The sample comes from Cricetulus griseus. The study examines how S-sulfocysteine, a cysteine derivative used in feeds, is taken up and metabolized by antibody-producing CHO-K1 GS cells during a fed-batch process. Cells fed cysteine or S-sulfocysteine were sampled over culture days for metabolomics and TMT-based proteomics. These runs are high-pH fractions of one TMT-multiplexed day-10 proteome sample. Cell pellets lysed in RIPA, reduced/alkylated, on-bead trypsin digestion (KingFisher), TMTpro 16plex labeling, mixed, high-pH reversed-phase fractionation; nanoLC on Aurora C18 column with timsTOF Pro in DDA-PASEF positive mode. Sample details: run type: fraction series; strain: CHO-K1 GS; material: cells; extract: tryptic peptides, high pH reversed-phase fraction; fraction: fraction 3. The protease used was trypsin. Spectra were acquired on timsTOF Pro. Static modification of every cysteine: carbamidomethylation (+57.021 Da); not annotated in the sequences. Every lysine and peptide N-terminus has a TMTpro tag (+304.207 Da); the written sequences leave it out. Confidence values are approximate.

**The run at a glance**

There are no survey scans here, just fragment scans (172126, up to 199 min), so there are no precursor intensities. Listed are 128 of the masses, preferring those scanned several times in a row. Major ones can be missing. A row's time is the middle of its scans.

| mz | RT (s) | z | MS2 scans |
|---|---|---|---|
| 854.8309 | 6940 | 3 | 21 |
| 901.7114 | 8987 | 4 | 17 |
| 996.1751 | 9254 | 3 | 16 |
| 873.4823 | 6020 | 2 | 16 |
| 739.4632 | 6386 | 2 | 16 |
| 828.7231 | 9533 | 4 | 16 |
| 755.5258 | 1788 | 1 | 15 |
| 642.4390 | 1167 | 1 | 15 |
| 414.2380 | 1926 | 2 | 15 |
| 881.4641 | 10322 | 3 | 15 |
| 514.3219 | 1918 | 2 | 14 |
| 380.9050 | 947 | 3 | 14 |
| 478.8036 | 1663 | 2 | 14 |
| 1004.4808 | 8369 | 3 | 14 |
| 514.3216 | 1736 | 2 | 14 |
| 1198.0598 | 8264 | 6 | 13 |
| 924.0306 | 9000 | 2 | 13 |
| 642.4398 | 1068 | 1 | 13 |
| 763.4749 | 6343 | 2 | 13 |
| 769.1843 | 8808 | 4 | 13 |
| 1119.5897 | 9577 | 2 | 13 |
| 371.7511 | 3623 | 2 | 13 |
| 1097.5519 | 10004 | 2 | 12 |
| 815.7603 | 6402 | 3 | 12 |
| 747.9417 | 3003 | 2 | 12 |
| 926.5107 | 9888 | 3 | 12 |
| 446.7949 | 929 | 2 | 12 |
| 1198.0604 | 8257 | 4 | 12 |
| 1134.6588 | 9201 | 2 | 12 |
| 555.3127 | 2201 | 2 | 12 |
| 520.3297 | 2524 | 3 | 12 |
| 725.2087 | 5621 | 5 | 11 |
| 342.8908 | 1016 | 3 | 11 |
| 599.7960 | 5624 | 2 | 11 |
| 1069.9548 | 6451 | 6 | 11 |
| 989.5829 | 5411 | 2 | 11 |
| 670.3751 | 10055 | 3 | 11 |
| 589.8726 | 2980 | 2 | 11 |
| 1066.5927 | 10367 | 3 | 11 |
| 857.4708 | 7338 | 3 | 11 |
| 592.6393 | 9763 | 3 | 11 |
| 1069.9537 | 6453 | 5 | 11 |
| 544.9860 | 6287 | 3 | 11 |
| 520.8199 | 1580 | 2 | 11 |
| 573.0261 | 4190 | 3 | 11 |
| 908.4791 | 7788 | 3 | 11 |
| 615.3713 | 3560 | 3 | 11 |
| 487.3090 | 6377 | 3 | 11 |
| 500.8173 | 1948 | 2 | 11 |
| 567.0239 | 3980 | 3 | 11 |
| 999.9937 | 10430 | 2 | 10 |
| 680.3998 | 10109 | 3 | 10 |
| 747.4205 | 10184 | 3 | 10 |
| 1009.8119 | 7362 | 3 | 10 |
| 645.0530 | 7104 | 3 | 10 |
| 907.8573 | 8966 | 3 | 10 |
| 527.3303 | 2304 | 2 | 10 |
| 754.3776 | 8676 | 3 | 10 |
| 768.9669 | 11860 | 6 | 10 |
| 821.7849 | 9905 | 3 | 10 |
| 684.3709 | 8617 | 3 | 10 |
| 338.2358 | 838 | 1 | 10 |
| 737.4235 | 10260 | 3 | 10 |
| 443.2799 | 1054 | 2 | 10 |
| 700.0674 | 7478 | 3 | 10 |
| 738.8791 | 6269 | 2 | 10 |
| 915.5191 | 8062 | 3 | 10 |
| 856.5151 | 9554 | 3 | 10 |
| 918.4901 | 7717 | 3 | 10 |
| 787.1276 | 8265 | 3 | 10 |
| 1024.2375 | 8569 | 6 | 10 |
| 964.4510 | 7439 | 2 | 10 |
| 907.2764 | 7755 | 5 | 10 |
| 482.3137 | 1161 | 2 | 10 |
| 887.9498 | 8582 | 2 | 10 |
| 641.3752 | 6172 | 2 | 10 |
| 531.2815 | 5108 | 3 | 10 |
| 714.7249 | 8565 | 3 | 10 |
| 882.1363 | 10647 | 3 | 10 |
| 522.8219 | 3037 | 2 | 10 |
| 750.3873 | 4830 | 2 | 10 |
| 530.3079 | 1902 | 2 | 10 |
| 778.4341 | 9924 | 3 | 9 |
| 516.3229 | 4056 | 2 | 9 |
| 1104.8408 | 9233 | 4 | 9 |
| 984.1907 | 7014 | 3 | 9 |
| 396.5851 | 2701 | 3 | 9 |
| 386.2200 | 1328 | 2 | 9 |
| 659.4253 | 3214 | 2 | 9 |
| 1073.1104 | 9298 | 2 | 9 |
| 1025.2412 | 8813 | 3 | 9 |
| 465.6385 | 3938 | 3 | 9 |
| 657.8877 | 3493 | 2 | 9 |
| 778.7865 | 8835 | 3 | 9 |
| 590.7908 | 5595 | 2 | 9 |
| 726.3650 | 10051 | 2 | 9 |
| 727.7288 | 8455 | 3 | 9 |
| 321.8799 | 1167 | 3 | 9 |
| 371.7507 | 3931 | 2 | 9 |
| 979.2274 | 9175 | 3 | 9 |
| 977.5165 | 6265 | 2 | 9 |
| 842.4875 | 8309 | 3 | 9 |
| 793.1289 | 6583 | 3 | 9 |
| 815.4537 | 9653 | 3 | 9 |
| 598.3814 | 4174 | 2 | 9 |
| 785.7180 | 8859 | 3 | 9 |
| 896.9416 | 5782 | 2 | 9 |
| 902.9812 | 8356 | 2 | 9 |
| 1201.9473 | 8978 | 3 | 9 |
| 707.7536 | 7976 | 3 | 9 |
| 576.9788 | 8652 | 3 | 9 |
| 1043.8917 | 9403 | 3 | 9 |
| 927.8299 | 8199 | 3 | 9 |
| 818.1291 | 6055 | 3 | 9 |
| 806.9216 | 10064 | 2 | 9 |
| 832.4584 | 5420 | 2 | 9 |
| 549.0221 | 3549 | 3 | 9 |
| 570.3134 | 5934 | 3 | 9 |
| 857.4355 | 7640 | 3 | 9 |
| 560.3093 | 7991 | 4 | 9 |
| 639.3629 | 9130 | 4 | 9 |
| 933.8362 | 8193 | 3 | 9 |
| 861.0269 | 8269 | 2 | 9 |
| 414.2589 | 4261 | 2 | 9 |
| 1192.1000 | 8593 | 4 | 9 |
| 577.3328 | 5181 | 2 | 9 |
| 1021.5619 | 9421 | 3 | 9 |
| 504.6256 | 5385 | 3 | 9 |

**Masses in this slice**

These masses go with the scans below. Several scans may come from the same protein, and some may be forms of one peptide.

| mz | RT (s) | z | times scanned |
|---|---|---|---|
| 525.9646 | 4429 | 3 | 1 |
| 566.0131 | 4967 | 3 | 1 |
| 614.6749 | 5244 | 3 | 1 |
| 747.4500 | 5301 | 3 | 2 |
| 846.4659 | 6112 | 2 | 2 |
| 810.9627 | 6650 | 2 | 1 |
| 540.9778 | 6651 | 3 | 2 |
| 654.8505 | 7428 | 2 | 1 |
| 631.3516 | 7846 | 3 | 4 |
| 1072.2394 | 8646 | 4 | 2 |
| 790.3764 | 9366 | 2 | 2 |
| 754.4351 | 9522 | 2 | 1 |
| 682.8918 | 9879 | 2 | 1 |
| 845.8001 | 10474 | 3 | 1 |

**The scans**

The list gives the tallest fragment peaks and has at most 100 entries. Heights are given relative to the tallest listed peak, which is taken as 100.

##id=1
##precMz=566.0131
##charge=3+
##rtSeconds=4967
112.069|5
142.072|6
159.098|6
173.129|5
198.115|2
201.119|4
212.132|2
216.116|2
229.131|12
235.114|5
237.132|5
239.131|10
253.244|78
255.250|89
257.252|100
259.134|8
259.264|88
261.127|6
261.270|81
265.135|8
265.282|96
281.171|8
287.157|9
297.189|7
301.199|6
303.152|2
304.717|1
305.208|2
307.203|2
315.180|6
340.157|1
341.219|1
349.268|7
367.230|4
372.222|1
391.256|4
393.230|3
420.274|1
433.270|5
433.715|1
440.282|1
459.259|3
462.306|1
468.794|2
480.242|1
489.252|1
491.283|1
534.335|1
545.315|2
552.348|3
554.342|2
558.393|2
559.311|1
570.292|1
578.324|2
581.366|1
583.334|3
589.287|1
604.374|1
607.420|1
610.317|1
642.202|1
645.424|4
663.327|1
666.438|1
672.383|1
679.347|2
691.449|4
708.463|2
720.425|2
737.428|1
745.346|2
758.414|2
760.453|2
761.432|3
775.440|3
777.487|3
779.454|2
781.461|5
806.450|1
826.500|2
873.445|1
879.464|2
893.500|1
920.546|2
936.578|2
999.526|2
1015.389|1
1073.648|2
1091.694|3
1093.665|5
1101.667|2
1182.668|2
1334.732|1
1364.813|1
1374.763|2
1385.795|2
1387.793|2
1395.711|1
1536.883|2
Peak annotations: 607.420 [y2+ +KR] | 708.463 [y3+ +T] | 936.578 [y5+ +LD] | 468.794 [y5++] | 433.270 [b1+ +Q] | 645.424 [b3+ +IV] | 760.453 [b4+ +D] | 691.449 [y3-NH3+]
Possible identities:
* QIVDLDTKR	0.90
From: p53 and DNA damage-regulated protein 1 (Pdrg1, G3HEA1)

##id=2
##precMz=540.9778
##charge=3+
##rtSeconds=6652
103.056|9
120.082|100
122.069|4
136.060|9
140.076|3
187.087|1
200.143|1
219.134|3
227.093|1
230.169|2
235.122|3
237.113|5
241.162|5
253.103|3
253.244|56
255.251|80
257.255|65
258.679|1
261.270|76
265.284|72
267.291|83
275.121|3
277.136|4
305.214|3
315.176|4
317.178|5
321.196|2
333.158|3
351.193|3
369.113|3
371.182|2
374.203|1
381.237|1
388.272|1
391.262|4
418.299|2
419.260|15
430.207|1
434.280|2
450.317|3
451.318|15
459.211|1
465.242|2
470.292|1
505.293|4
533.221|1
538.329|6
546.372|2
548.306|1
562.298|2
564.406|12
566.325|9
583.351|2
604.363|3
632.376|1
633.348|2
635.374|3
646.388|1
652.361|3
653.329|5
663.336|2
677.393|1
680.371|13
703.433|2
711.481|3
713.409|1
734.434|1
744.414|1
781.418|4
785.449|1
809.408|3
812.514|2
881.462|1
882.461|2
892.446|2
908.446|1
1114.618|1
Peak annotations: 451.318 [y1+ +K] | 564.406 [y2+ +L] | 711.481 [y3+ +F] | 812.514 [y4+ +T] | 419.260 [b1+ +N] | 566.325 [b2+ +F] | 680.371 [b3+ +N] | 809.408 [b4+ +E] | 548.306 [b2-H2O+] | 663.336 [b3-NH3+] | 892.446 [b5-H2O+] | 391.262 [a1+] | 538.329 [a2+] | 652.361 [a3+] | 781.418 [a4+] | 120.082 [imm F] | 305.214 [tag ion]
Possible identities:
* NFNETFLK	0.99
From: N-alpha-acetyltransferase 15, NatA auxiliary subunit isoform X2 (Naa15, A0A8C2MAB8)

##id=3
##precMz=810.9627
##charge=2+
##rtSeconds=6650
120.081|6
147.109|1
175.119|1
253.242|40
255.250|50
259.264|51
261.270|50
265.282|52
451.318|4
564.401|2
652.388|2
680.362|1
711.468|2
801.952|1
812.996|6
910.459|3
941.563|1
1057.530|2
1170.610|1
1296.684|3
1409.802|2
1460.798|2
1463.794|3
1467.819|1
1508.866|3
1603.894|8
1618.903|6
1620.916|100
The same neutral mass as scan 2, at another charge and at about the same time. Shared peaks include that scan's b3+, y1+, y2+ and y3+.
Peak annotations: 451.318 [y1+ +K] | 564.401 [y2+ +L] | 711.468 [y3+ +F] | 941.563 [y5+ +ET] | 680.362 [b3+ +NFN] | 910.459 [b5+ +ET] | 1057.530 [b6+ +F] | 1170.610 [b7+ +L] | 801.952 [p-H2O++] | 1620.916 [p+] | 120.081 [imm F]
Possible identities:
* NFNETFLK	0.90
From: N-alpha-acetyltransferase 15, NatA auxiliary subunit isoform X2 (Naa15, A0A8C2MAB8)

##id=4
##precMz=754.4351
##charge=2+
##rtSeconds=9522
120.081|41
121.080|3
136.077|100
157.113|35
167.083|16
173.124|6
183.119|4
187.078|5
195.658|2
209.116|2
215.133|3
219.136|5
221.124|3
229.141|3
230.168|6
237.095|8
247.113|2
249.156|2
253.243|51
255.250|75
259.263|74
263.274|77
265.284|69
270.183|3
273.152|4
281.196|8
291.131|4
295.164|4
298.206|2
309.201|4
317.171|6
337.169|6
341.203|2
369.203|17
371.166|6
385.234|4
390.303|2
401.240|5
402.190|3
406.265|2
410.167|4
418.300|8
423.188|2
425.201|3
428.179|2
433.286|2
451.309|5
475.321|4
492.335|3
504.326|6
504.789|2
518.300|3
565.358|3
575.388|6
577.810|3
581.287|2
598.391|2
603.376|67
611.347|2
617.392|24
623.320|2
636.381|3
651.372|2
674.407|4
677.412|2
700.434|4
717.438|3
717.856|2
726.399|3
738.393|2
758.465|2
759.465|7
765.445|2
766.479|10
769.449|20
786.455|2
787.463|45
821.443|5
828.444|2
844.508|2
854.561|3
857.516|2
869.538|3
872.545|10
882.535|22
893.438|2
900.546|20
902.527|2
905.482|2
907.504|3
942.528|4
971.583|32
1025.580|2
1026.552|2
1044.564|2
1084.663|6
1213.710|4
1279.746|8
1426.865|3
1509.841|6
Peak annotations: 295.164 [y2+ +YI] | 905.482 [y8+] | 418.300 [b1+ +I] | 475.321 [b2+ +G] | 603.376 [b3+ +Q] | 700.434 [b4+ +P] | 787.463 [b5+ +S] | 900.546 [b6+ +I] | 971.583 [b7+ +A] | 1084.663 [b8+ +L] | 1213.710 [b9+ +E] | 769.449 [b5-H2O+] | 882.535 [b6-H2O+] | 390.303 [a1+] | 575.388 [a3+] | 759.465 [a5+] | 872.545 [a6+] | 136.077 [imm Y]
Possible identities:
* IGQPSIALEYI	0.99
From: N-alpha-acetyltransferase 15, NatA auxiliary subunit isoform X2 (Naa15, A0A8C2MAB8)

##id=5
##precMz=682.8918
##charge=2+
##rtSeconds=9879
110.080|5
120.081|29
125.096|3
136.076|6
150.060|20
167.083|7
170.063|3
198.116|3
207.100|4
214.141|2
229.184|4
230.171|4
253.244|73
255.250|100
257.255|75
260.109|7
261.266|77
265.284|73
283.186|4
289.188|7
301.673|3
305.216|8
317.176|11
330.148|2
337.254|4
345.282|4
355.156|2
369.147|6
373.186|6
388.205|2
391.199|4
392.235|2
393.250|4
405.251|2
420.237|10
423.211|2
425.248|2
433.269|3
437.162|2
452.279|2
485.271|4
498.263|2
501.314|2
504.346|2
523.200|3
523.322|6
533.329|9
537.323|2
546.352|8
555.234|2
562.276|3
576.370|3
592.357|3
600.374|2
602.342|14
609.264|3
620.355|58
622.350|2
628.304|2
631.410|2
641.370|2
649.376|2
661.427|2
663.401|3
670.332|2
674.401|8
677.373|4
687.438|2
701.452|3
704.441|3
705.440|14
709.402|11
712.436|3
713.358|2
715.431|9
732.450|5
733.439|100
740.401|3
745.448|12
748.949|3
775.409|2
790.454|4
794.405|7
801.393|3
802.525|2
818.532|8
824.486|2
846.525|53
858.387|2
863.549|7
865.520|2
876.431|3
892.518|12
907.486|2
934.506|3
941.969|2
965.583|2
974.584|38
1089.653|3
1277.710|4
Peak annotations: 150.060 [y1+ +M] | 391.199 [y3+ +IQ] | 420.237 [b1+ +D] | 533.329 [b2+ +L] | 620.355 [b3+ +S] | 733.439 [b4+ +L] | 846.525 [b5+ +L] | 974.584 [b6+ +Q] | 602.342 [b3-H2O+] | 715.431 [b4-H2O+] | 592.357 [a3+] | 705.440 [a4+] | 818.532 [a5+] | 305.216 [tag ion]
Possible identities:
* DLSLLQIQM	0.98
From: N-alpha-acetyltransferase 15, NatA auxiliary subunit isoform X2 (Naa15, A0A8C2MAB8)

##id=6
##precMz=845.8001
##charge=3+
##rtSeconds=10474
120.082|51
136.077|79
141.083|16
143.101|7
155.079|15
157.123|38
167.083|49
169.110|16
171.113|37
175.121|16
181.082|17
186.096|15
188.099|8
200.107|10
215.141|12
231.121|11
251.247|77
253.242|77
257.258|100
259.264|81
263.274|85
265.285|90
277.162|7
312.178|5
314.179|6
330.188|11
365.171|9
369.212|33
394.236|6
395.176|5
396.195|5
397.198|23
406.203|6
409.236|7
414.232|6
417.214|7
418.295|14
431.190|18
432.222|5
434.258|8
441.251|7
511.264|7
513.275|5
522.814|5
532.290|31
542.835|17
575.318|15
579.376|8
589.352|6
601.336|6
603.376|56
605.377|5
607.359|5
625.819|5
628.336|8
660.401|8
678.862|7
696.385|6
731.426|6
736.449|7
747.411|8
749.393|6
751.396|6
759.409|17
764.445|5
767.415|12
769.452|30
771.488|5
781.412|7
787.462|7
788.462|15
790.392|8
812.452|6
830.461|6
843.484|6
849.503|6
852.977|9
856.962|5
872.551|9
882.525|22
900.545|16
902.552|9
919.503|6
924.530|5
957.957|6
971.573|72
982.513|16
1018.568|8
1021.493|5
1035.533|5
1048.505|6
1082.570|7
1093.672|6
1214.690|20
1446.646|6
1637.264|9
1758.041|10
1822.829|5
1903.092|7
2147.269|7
Against scan 4, the neutral mass is about 1027.52 Da heavier. Shared peaks include that scan's b1+, b3+, b5+, b6+ and b7+.
Peak annotations: 418.295 [b1+ +I] | 603.376 [b3+ +GQ] | 787.462 [b5+ +PS] | 900.545 [b6+ +I] | 971.573 [b7+ +A] | 215.141 [y2-H2O+] | 769.452 [b5-H2O+] | 882.525 [b6-H2O+] | 872.551 [a6+] | 136.077 [imm Y]
Possible identities:
* IGQPSIALEYINTAIESTPTL	0.90
From: N-alpha-acetyltransferase 15, NatA auxiliary subunit isoform X2 (Naa15, A0A8C2MAB8)

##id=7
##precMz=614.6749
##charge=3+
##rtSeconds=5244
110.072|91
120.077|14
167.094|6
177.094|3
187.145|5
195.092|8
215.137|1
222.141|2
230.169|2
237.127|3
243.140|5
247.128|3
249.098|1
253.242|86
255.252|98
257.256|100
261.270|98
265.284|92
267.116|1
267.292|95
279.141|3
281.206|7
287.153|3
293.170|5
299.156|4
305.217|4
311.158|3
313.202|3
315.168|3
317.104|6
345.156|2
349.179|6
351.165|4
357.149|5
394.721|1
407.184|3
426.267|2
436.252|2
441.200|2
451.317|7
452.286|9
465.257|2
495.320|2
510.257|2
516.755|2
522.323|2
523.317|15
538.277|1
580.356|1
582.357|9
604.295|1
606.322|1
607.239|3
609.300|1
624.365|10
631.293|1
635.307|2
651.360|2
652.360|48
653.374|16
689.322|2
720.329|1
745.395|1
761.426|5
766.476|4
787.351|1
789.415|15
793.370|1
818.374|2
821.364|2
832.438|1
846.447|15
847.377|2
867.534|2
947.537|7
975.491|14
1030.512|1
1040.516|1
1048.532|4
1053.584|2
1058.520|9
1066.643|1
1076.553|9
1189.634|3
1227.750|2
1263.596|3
Peak annotations: 451.317 [y1+ +K] | 582.357 [y2+ +M] | 766.476 [y4+ +LA] | 867.534 [y5+ +T] | 1053.584 [y7+ +GE] | 452.286 [b1+ +F] | 523.317 [b2+ +A] | 652.360 [b3+ +E] | 789.415 [b4+ +H] | 846.447 [b5+ +G] | 975.491 [b6+ +E] | 1076.553 [b7+ +T] | 1189.634 [b8+ +L] | 1058.520 [b7-H2O+] | 495.320 [a2+] | 624.365 [a3+] | 761.426 [a4+] | 1048.532 [a7+] | 110.072 [imm H]
Possible identities:
* FAEHGETLAMK	0.99
From: N-alpha-acetyltransferase 15, NatA auxiliary subunit isoform X2 (Naa15, A0A8C2MAB8)

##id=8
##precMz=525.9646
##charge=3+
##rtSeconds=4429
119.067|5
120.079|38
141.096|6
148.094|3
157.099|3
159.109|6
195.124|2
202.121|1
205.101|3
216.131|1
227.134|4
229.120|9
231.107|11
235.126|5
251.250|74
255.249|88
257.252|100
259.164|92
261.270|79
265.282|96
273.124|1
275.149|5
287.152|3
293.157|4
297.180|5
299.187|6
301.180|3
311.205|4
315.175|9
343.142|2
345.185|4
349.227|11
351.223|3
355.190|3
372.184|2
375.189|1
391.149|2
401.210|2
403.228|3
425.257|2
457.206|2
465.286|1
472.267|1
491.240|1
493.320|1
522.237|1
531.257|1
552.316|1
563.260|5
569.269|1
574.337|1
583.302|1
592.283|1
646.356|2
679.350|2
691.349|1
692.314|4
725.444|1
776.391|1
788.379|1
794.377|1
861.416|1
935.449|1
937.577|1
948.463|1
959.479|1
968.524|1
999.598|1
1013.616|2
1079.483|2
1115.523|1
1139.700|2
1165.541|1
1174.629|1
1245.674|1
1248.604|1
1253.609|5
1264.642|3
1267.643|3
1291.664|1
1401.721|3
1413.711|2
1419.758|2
Peak annotations: -
Possible identities: unidentified

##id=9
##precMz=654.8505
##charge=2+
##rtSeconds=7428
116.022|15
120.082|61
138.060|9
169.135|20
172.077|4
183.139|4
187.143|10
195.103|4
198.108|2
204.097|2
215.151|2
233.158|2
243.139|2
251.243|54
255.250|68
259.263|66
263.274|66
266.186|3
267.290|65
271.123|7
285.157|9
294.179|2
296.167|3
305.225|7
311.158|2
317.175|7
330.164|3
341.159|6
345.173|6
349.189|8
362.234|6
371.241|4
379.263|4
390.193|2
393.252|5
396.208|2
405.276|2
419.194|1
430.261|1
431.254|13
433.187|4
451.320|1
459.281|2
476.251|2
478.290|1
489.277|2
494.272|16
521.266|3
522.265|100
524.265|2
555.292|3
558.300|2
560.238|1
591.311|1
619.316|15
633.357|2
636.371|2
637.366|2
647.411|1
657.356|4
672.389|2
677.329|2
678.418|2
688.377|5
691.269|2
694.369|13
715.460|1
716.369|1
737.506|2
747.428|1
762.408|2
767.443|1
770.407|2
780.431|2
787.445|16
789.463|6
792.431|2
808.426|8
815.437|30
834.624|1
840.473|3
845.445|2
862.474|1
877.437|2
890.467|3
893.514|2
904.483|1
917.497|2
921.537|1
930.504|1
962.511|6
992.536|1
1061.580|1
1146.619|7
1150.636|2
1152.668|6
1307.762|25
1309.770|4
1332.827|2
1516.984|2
Peak annotations: 362.234 [b1+ +G] | 522.265 [b2+ +C] | 619.316 [b3+ +P] | 716.369 [b4+ +P] | 815.437 [b5+ +V] | 962.511 [b6+ +F] | 330.164 [y3-NH3+] | 476.251 [y4-H2O+] | 770.407 [y7-NH3+] | 494.272 [a2+] | 688.377 [a4+] | 787.445 [a5+] | 294.179 [internal PPV] | 555.292 [internal PPVFN] | 120.082 [imm F]
Possible identities:
* GCPPVFNTL	0.95
From: N-alpha-acetyltransferase 15, NatA auxiliary subunit isoform X2 (Naa15, A0A8C2MAB8)

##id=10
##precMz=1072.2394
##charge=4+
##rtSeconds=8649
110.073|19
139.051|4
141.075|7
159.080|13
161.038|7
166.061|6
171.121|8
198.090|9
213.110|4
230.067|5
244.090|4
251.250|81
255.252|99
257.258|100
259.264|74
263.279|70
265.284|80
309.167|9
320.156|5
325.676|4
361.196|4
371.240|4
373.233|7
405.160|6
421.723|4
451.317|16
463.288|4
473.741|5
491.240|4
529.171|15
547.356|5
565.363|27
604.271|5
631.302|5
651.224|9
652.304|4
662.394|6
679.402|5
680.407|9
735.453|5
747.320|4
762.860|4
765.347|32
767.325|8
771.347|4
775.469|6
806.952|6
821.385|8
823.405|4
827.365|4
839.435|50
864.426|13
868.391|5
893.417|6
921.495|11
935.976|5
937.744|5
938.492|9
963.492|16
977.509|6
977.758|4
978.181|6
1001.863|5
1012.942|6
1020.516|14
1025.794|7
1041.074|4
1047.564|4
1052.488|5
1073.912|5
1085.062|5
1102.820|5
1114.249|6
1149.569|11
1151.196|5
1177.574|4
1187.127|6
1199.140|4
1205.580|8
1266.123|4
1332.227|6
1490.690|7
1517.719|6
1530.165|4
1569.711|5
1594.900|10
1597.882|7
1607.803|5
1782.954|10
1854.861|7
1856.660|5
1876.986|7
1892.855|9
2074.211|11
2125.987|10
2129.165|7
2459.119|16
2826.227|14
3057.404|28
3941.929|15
Peak annotations: 451.317 [y1+ +K] | 565.363 [y2+ +N] | 679.402 [y3+ +N] | 839.435 [y4+ +C] | 938.492 [y5+ +V] | 2459.119 [y17+] | 765.347 [b4+] | 864.426 [b5+ +V] | 963.492 [b6+ +V] | 1020.516 [b7+ +G] | 1149.569 [b8+ +E] | 921.495 [y5-NH3+] | 110.073 [imm H]
Possible identities:
* CGENVVGEGTGCTAMDQVFHVNCFTCIVCNNK	0.90
From: Lipoma-preferred partner isoform X4 (Lpp, A0A9J7GVX6)

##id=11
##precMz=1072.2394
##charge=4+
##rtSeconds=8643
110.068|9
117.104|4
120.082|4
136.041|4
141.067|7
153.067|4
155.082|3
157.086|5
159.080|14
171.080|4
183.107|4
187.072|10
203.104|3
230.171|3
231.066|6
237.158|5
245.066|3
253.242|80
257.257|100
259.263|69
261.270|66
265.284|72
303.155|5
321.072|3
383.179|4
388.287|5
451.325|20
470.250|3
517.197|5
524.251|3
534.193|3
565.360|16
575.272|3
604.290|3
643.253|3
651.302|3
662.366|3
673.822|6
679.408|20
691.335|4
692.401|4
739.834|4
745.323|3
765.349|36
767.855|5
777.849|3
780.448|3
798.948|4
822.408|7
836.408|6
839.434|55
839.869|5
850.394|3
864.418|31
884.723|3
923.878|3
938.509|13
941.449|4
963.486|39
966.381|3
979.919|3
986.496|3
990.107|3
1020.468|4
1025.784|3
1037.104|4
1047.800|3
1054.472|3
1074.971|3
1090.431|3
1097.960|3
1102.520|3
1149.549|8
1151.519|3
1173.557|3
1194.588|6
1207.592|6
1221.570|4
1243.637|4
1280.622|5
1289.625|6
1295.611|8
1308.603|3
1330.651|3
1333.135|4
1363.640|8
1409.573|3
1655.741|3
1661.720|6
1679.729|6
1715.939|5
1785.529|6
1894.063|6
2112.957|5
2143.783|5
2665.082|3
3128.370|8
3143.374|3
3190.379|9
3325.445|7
Same precursor as scan 10 and at about the same time. Recurring here: that scan's b5+, b6+, b8+, y1+, y2+, y3+, y4+ and y5+.
Peak annotations: 451.325 [y1+ +K] | 565.360 [y2+ +N] | 679.408 [y3+ +N] | 839.434 [y4+ +C] | 938.509 [y5+ +V] | 1295.611 [y18++] | 651.302 [b3+ +CGE] | 765.349 [b4+ +N] | 864.418 [b5+ +V] | 963.486 [b6+ +V] | 1149.549 [b8+ +GE] | 822.408 [y4-NH3+] | 1194.588 [y7-NH3+] | 1221.570 [y17-NH3++] | 1289.625 [b10-H2O+] | 1679.729 [b14-NH3+] | 120.082 [imm F]
Possible identities:
* CGENVVGEGTGCTAMDQVFHVNCFTCIVCNNK	0.90
From: Lipoma-preferred partner isoform X4 (Lpp, A0A9J7GVX6)

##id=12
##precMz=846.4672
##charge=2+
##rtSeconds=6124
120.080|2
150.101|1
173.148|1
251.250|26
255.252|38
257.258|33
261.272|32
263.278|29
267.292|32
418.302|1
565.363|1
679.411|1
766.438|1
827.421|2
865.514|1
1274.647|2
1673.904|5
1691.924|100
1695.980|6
Peak annotations: 827.421 [y4+] | 1274.647 [y8+] | 418.302 [b1+ +L] | 565.363 [b2+ +F] | 679.411 [b3+ +N] | 766.438 [b4+ +S] | 865.514 [b5+ +V] | 1691.924 [p+] | 120.080 [imm F]
Possible identities:
* LFNSVCESK	0.90
From: N-alpha-acetyltransferase 15, NatA auxiliary subunit isoform X2 (Naa15, A0A8C2MAB8)

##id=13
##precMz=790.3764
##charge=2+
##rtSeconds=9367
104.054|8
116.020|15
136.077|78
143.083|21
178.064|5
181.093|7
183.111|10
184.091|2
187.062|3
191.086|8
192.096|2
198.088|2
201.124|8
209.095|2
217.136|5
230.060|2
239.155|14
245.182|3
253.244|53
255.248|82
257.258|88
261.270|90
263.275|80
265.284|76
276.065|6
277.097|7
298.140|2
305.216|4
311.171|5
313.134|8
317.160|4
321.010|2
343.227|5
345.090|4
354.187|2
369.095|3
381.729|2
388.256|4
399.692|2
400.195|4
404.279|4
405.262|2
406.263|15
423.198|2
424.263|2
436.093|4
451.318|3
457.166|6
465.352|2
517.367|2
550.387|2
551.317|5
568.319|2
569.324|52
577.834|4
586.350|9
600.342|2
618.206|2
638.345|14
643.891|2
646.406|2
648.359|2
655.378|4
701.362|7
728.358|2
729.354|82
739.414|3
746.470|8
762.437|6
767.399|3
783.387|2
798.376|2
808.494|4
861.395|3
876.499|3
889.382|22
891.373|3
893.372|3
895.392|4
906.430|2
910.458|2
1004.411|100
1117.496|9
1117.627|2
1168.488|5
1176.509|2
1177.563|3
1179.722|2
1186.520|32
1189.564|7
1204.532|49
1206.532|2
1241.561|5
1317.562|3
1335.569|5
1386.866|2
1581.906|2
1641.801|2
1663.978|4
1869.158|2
Peak annotations: 245.182 [y2+ +LI] | 406.263 [b1+ +T] | 569.324 [b2+ +Y] | 729.354 [b3+ +C] | 889.382 [b4+ +C] | 1004.411 [b5+ +D] | 1117.496 [b6+ +L] | 1204.532 [b7+ +S] | 1335.569 [b8+ +M] | 551.317 [b2-H2O+] | 1186.520 [b7-H2O+] | 1317.562 [b8-H2O+] | 701.362 [a3+] | 861.395 [a4+] | 436.093 [internal CCD] | 104.054 [imm M] | 136.077 [imm Y] | 305.216 [tag ion]
Possible identities:
* TYCCDLSMLI	0.99
From: Mitochondrial carrier homolog 2 (Mtch2, A0A8C2N3N0)

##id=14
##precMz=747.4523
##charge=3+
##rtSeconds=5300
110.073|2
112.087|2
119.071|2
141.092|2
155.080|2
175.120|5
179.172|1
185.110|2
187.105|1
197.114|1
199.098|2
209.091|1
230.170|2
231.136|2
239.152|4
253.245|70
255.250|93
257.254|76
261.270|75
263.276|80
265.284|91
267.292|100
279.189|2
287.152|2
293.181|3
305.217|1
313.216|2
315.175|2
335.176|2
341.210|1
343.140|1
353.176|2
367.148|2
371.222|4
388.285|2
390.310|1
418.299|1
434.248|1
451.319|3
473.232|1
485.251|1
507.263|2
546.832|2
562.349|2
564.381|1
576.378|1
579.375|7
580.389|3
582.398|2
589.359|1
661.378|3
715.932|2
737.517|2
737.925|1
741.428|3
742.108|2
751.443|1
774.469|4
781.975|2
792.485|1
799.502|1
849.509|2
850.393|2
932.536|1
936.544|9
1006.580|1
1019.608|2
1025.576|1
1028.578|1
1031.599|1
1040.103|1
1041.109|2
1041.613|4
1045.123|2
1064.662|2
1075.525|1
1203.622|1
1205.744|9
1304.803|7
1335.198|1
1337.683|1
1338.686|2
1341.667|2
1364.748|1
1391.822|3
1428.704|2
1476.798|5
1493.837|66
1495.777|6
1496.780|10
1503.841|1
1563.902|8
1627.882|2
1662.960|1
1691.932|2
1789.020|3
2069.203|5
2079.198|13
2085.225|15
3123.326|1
Peak annotations: 451.319 [y1+ +K] | 579.375 [y2+ +Q] | 792.485 [y4+ +NV] | 849.509 [y5+ +G] | 936.544 [y6+ +S] | 1503.841 [y11+] | 737.517 [b1+ +K] | 546.832 [b4++ +PEE] | 1205.744 [b5+ +L] | 1304.803 [b6+ +V] | 1391.822 [b7+ +S] | 562.349 [y2-NH3+] | 715.932 [b8-H2O++]
Possible identities:
* KPEELVSGNVQK	0.90
From: Mitochondrial carrier homolog 2 (Mtch2, A0A8C2N3N0)

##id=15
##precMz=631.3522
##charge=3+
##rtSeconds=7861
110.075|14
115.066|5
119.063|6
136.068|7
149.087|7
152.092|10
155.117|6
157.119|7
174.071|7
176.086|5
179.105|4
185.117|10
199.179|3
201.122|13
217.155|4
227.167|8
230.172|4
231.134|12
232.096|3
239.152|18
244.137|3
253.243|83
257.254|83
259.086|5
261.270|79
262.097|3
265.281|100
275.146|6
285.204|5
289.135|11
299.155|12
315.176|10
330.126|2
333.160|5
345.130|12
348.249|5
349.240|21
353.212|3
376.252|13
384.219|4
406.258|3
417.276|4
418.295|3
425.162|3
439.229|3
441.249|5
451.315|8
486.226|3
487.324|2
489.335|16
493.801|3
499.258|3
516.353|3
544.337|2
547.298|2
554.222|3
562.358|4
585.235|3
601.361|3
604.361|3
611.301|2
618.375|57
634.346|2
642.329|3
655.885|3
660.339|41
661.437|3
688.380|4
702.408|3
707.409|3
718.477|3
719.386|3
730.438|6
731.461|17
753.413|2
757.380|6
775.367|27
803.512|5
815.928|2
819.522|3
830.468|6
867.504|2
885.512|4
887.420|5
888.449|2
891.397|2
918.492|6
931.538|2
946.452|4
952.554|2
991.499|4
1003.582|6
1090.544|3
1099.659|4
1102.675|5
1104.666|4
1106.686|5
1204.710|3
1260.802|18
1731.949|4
Peak annotations: 660.339 [y6+] | 775.367 [y7+ +D] | 888.449 [y8+ +L] | 1090.544 [y10+ +TT] | 376.252 [b1+ +A] | 489.335 [b2+ +I] | 618.375 [b3+ +E] | 731.461 [b4+ +L] | 499.258 [y4-NH3+] | 642.329 [y6-H2O+] | 1099.659 [b8-H2O+]
Possible identities:
* AIELATTLDGSLNNR	0.99
From: N-alpha-acetyltransferase 15, NatA auxiliary subunit isoform X2 (Naa15, A0A8C2MAB8)

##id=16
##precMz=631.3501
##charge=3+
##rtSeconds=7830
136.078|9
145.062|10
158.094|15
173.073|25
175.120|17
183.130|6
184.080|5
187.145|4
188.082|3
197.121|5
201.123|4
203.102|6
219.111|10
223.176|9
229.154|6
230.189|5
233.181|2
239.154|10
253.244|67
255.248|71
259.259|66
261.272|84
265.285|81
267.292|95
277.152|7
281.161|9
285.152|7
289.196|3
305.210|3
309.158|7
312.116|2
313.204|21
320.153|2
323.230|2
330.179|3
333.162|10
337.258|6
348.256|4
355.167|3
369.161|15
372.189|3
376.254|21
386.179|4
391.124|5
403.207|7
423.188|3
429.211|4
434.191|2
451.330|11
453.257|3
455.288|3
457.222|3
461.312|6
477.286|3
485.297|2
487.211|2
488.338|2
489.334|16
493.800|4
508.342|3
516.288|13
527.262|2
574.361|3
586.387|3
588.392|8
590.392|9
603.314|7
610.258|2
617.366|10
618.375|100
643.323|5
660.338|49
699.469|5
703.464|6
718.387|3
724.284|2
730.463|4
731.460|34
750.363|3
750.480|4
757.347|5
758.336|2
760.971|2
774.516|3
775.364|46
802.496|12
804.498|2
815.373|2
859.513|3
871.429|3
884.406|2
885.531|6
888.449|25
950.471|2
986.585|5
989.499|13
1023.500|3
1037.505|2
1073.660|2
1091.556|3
The same precursor as scan 15. The peaks in common include scan 15's b1+, b2+, b3+, b4+, y6+, y7+ and y8+.
Peak annotations: 175.120 [y1+ +R] | 403.207 [y3+ +NN] | 516.288 [y4+ +L] | 603.314 [y5+ +S] | 660.338 [y6+ +G] | 775.364 [y7+ +D] | 888.449 [y8+ +L] | 989.499 [y9+ +T] | 376.254 [b1+ +A] | 489.334 [b2+ +I] | 618.375 [b3+ +E] | 731.460 [b4+ +L] | 802.496 [b5+ +A] | 158.094 [y1-NH3+] | 386.179 [y3-NH3+] | 757.347 [y7-H2O+] | 758.336 [y7-NH3+] | 871.429 [y8-NH3+] | 885.531 [b6-H2O+] | 986.585 [b7-H2O+] | 348.256 [a1+] | 703.464 [a4+] | 372.189 [internal GSLN] | 429.211 [internal SLNN]
Possible identities:
* AIELATTLDGSLNNR	0.99
From: N-alpha-acetyltransferase 15, NatA auxiliary subunit isoform X2 (Naa15, A0A8C2MAB8)

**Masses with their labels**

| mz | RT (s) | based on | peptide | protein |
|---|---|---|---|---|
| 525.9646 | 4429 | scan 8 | unknown | - |
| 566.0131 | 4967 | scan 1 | QIVDLDTKR | Pdrg1 |
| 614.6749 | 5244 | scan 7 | FAEHGETLAMK | Naa15 |
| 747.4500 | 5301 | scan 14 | KPEELVSGNVQK | Mtch2 |
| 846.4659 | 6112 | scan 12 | LFNSVCESK | Naa15 |
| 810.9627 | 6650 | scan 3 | NFNETFLK | Naa15 |
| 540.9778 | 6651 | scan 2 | NFNETFLK | Naa15 |
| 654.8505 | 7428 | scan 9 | GCPPVFNTL | Naa15 |
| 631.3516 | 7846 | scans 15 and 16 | AIELATTLDGSLNNR | Naa15 |
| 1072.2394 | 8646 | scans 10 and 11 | CGENVVGEGTGCTAMDQVFHVNCFTCIVCNNK | Lpp |
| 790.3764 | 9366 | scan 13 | TYCCDLSMLI | Mtch2 |
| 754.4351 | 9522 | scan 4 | IGQPSIALEYI | Naa15 |
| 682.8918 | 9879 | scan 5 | DLSLLQIQM | Naa15 |
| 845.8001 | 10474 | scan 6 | IGQPSIALEYINTAIESTPTL | Naa15 |

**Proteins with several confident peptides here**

- Scans 2, 3, 4, 5, 6, 7, 9, 12, 15 and 16: 8 peptides of N-alpha-acetyltransferase 15, NatA auxiliary subunit isoform X2 (Naa15, A0A8C2MAB8). These scans cover residues 42-52, 119-127, 321-329, 387-407, 715-723, 748-755 and 782-796 of its 865 residues.
- Scans 13 and 14: 2 peptides of Mitochondrial carrier homolog 2 (Mtch2, A0A8C2N3N0). These scans cover residues 100-111 and 294-303 of its 303 residues.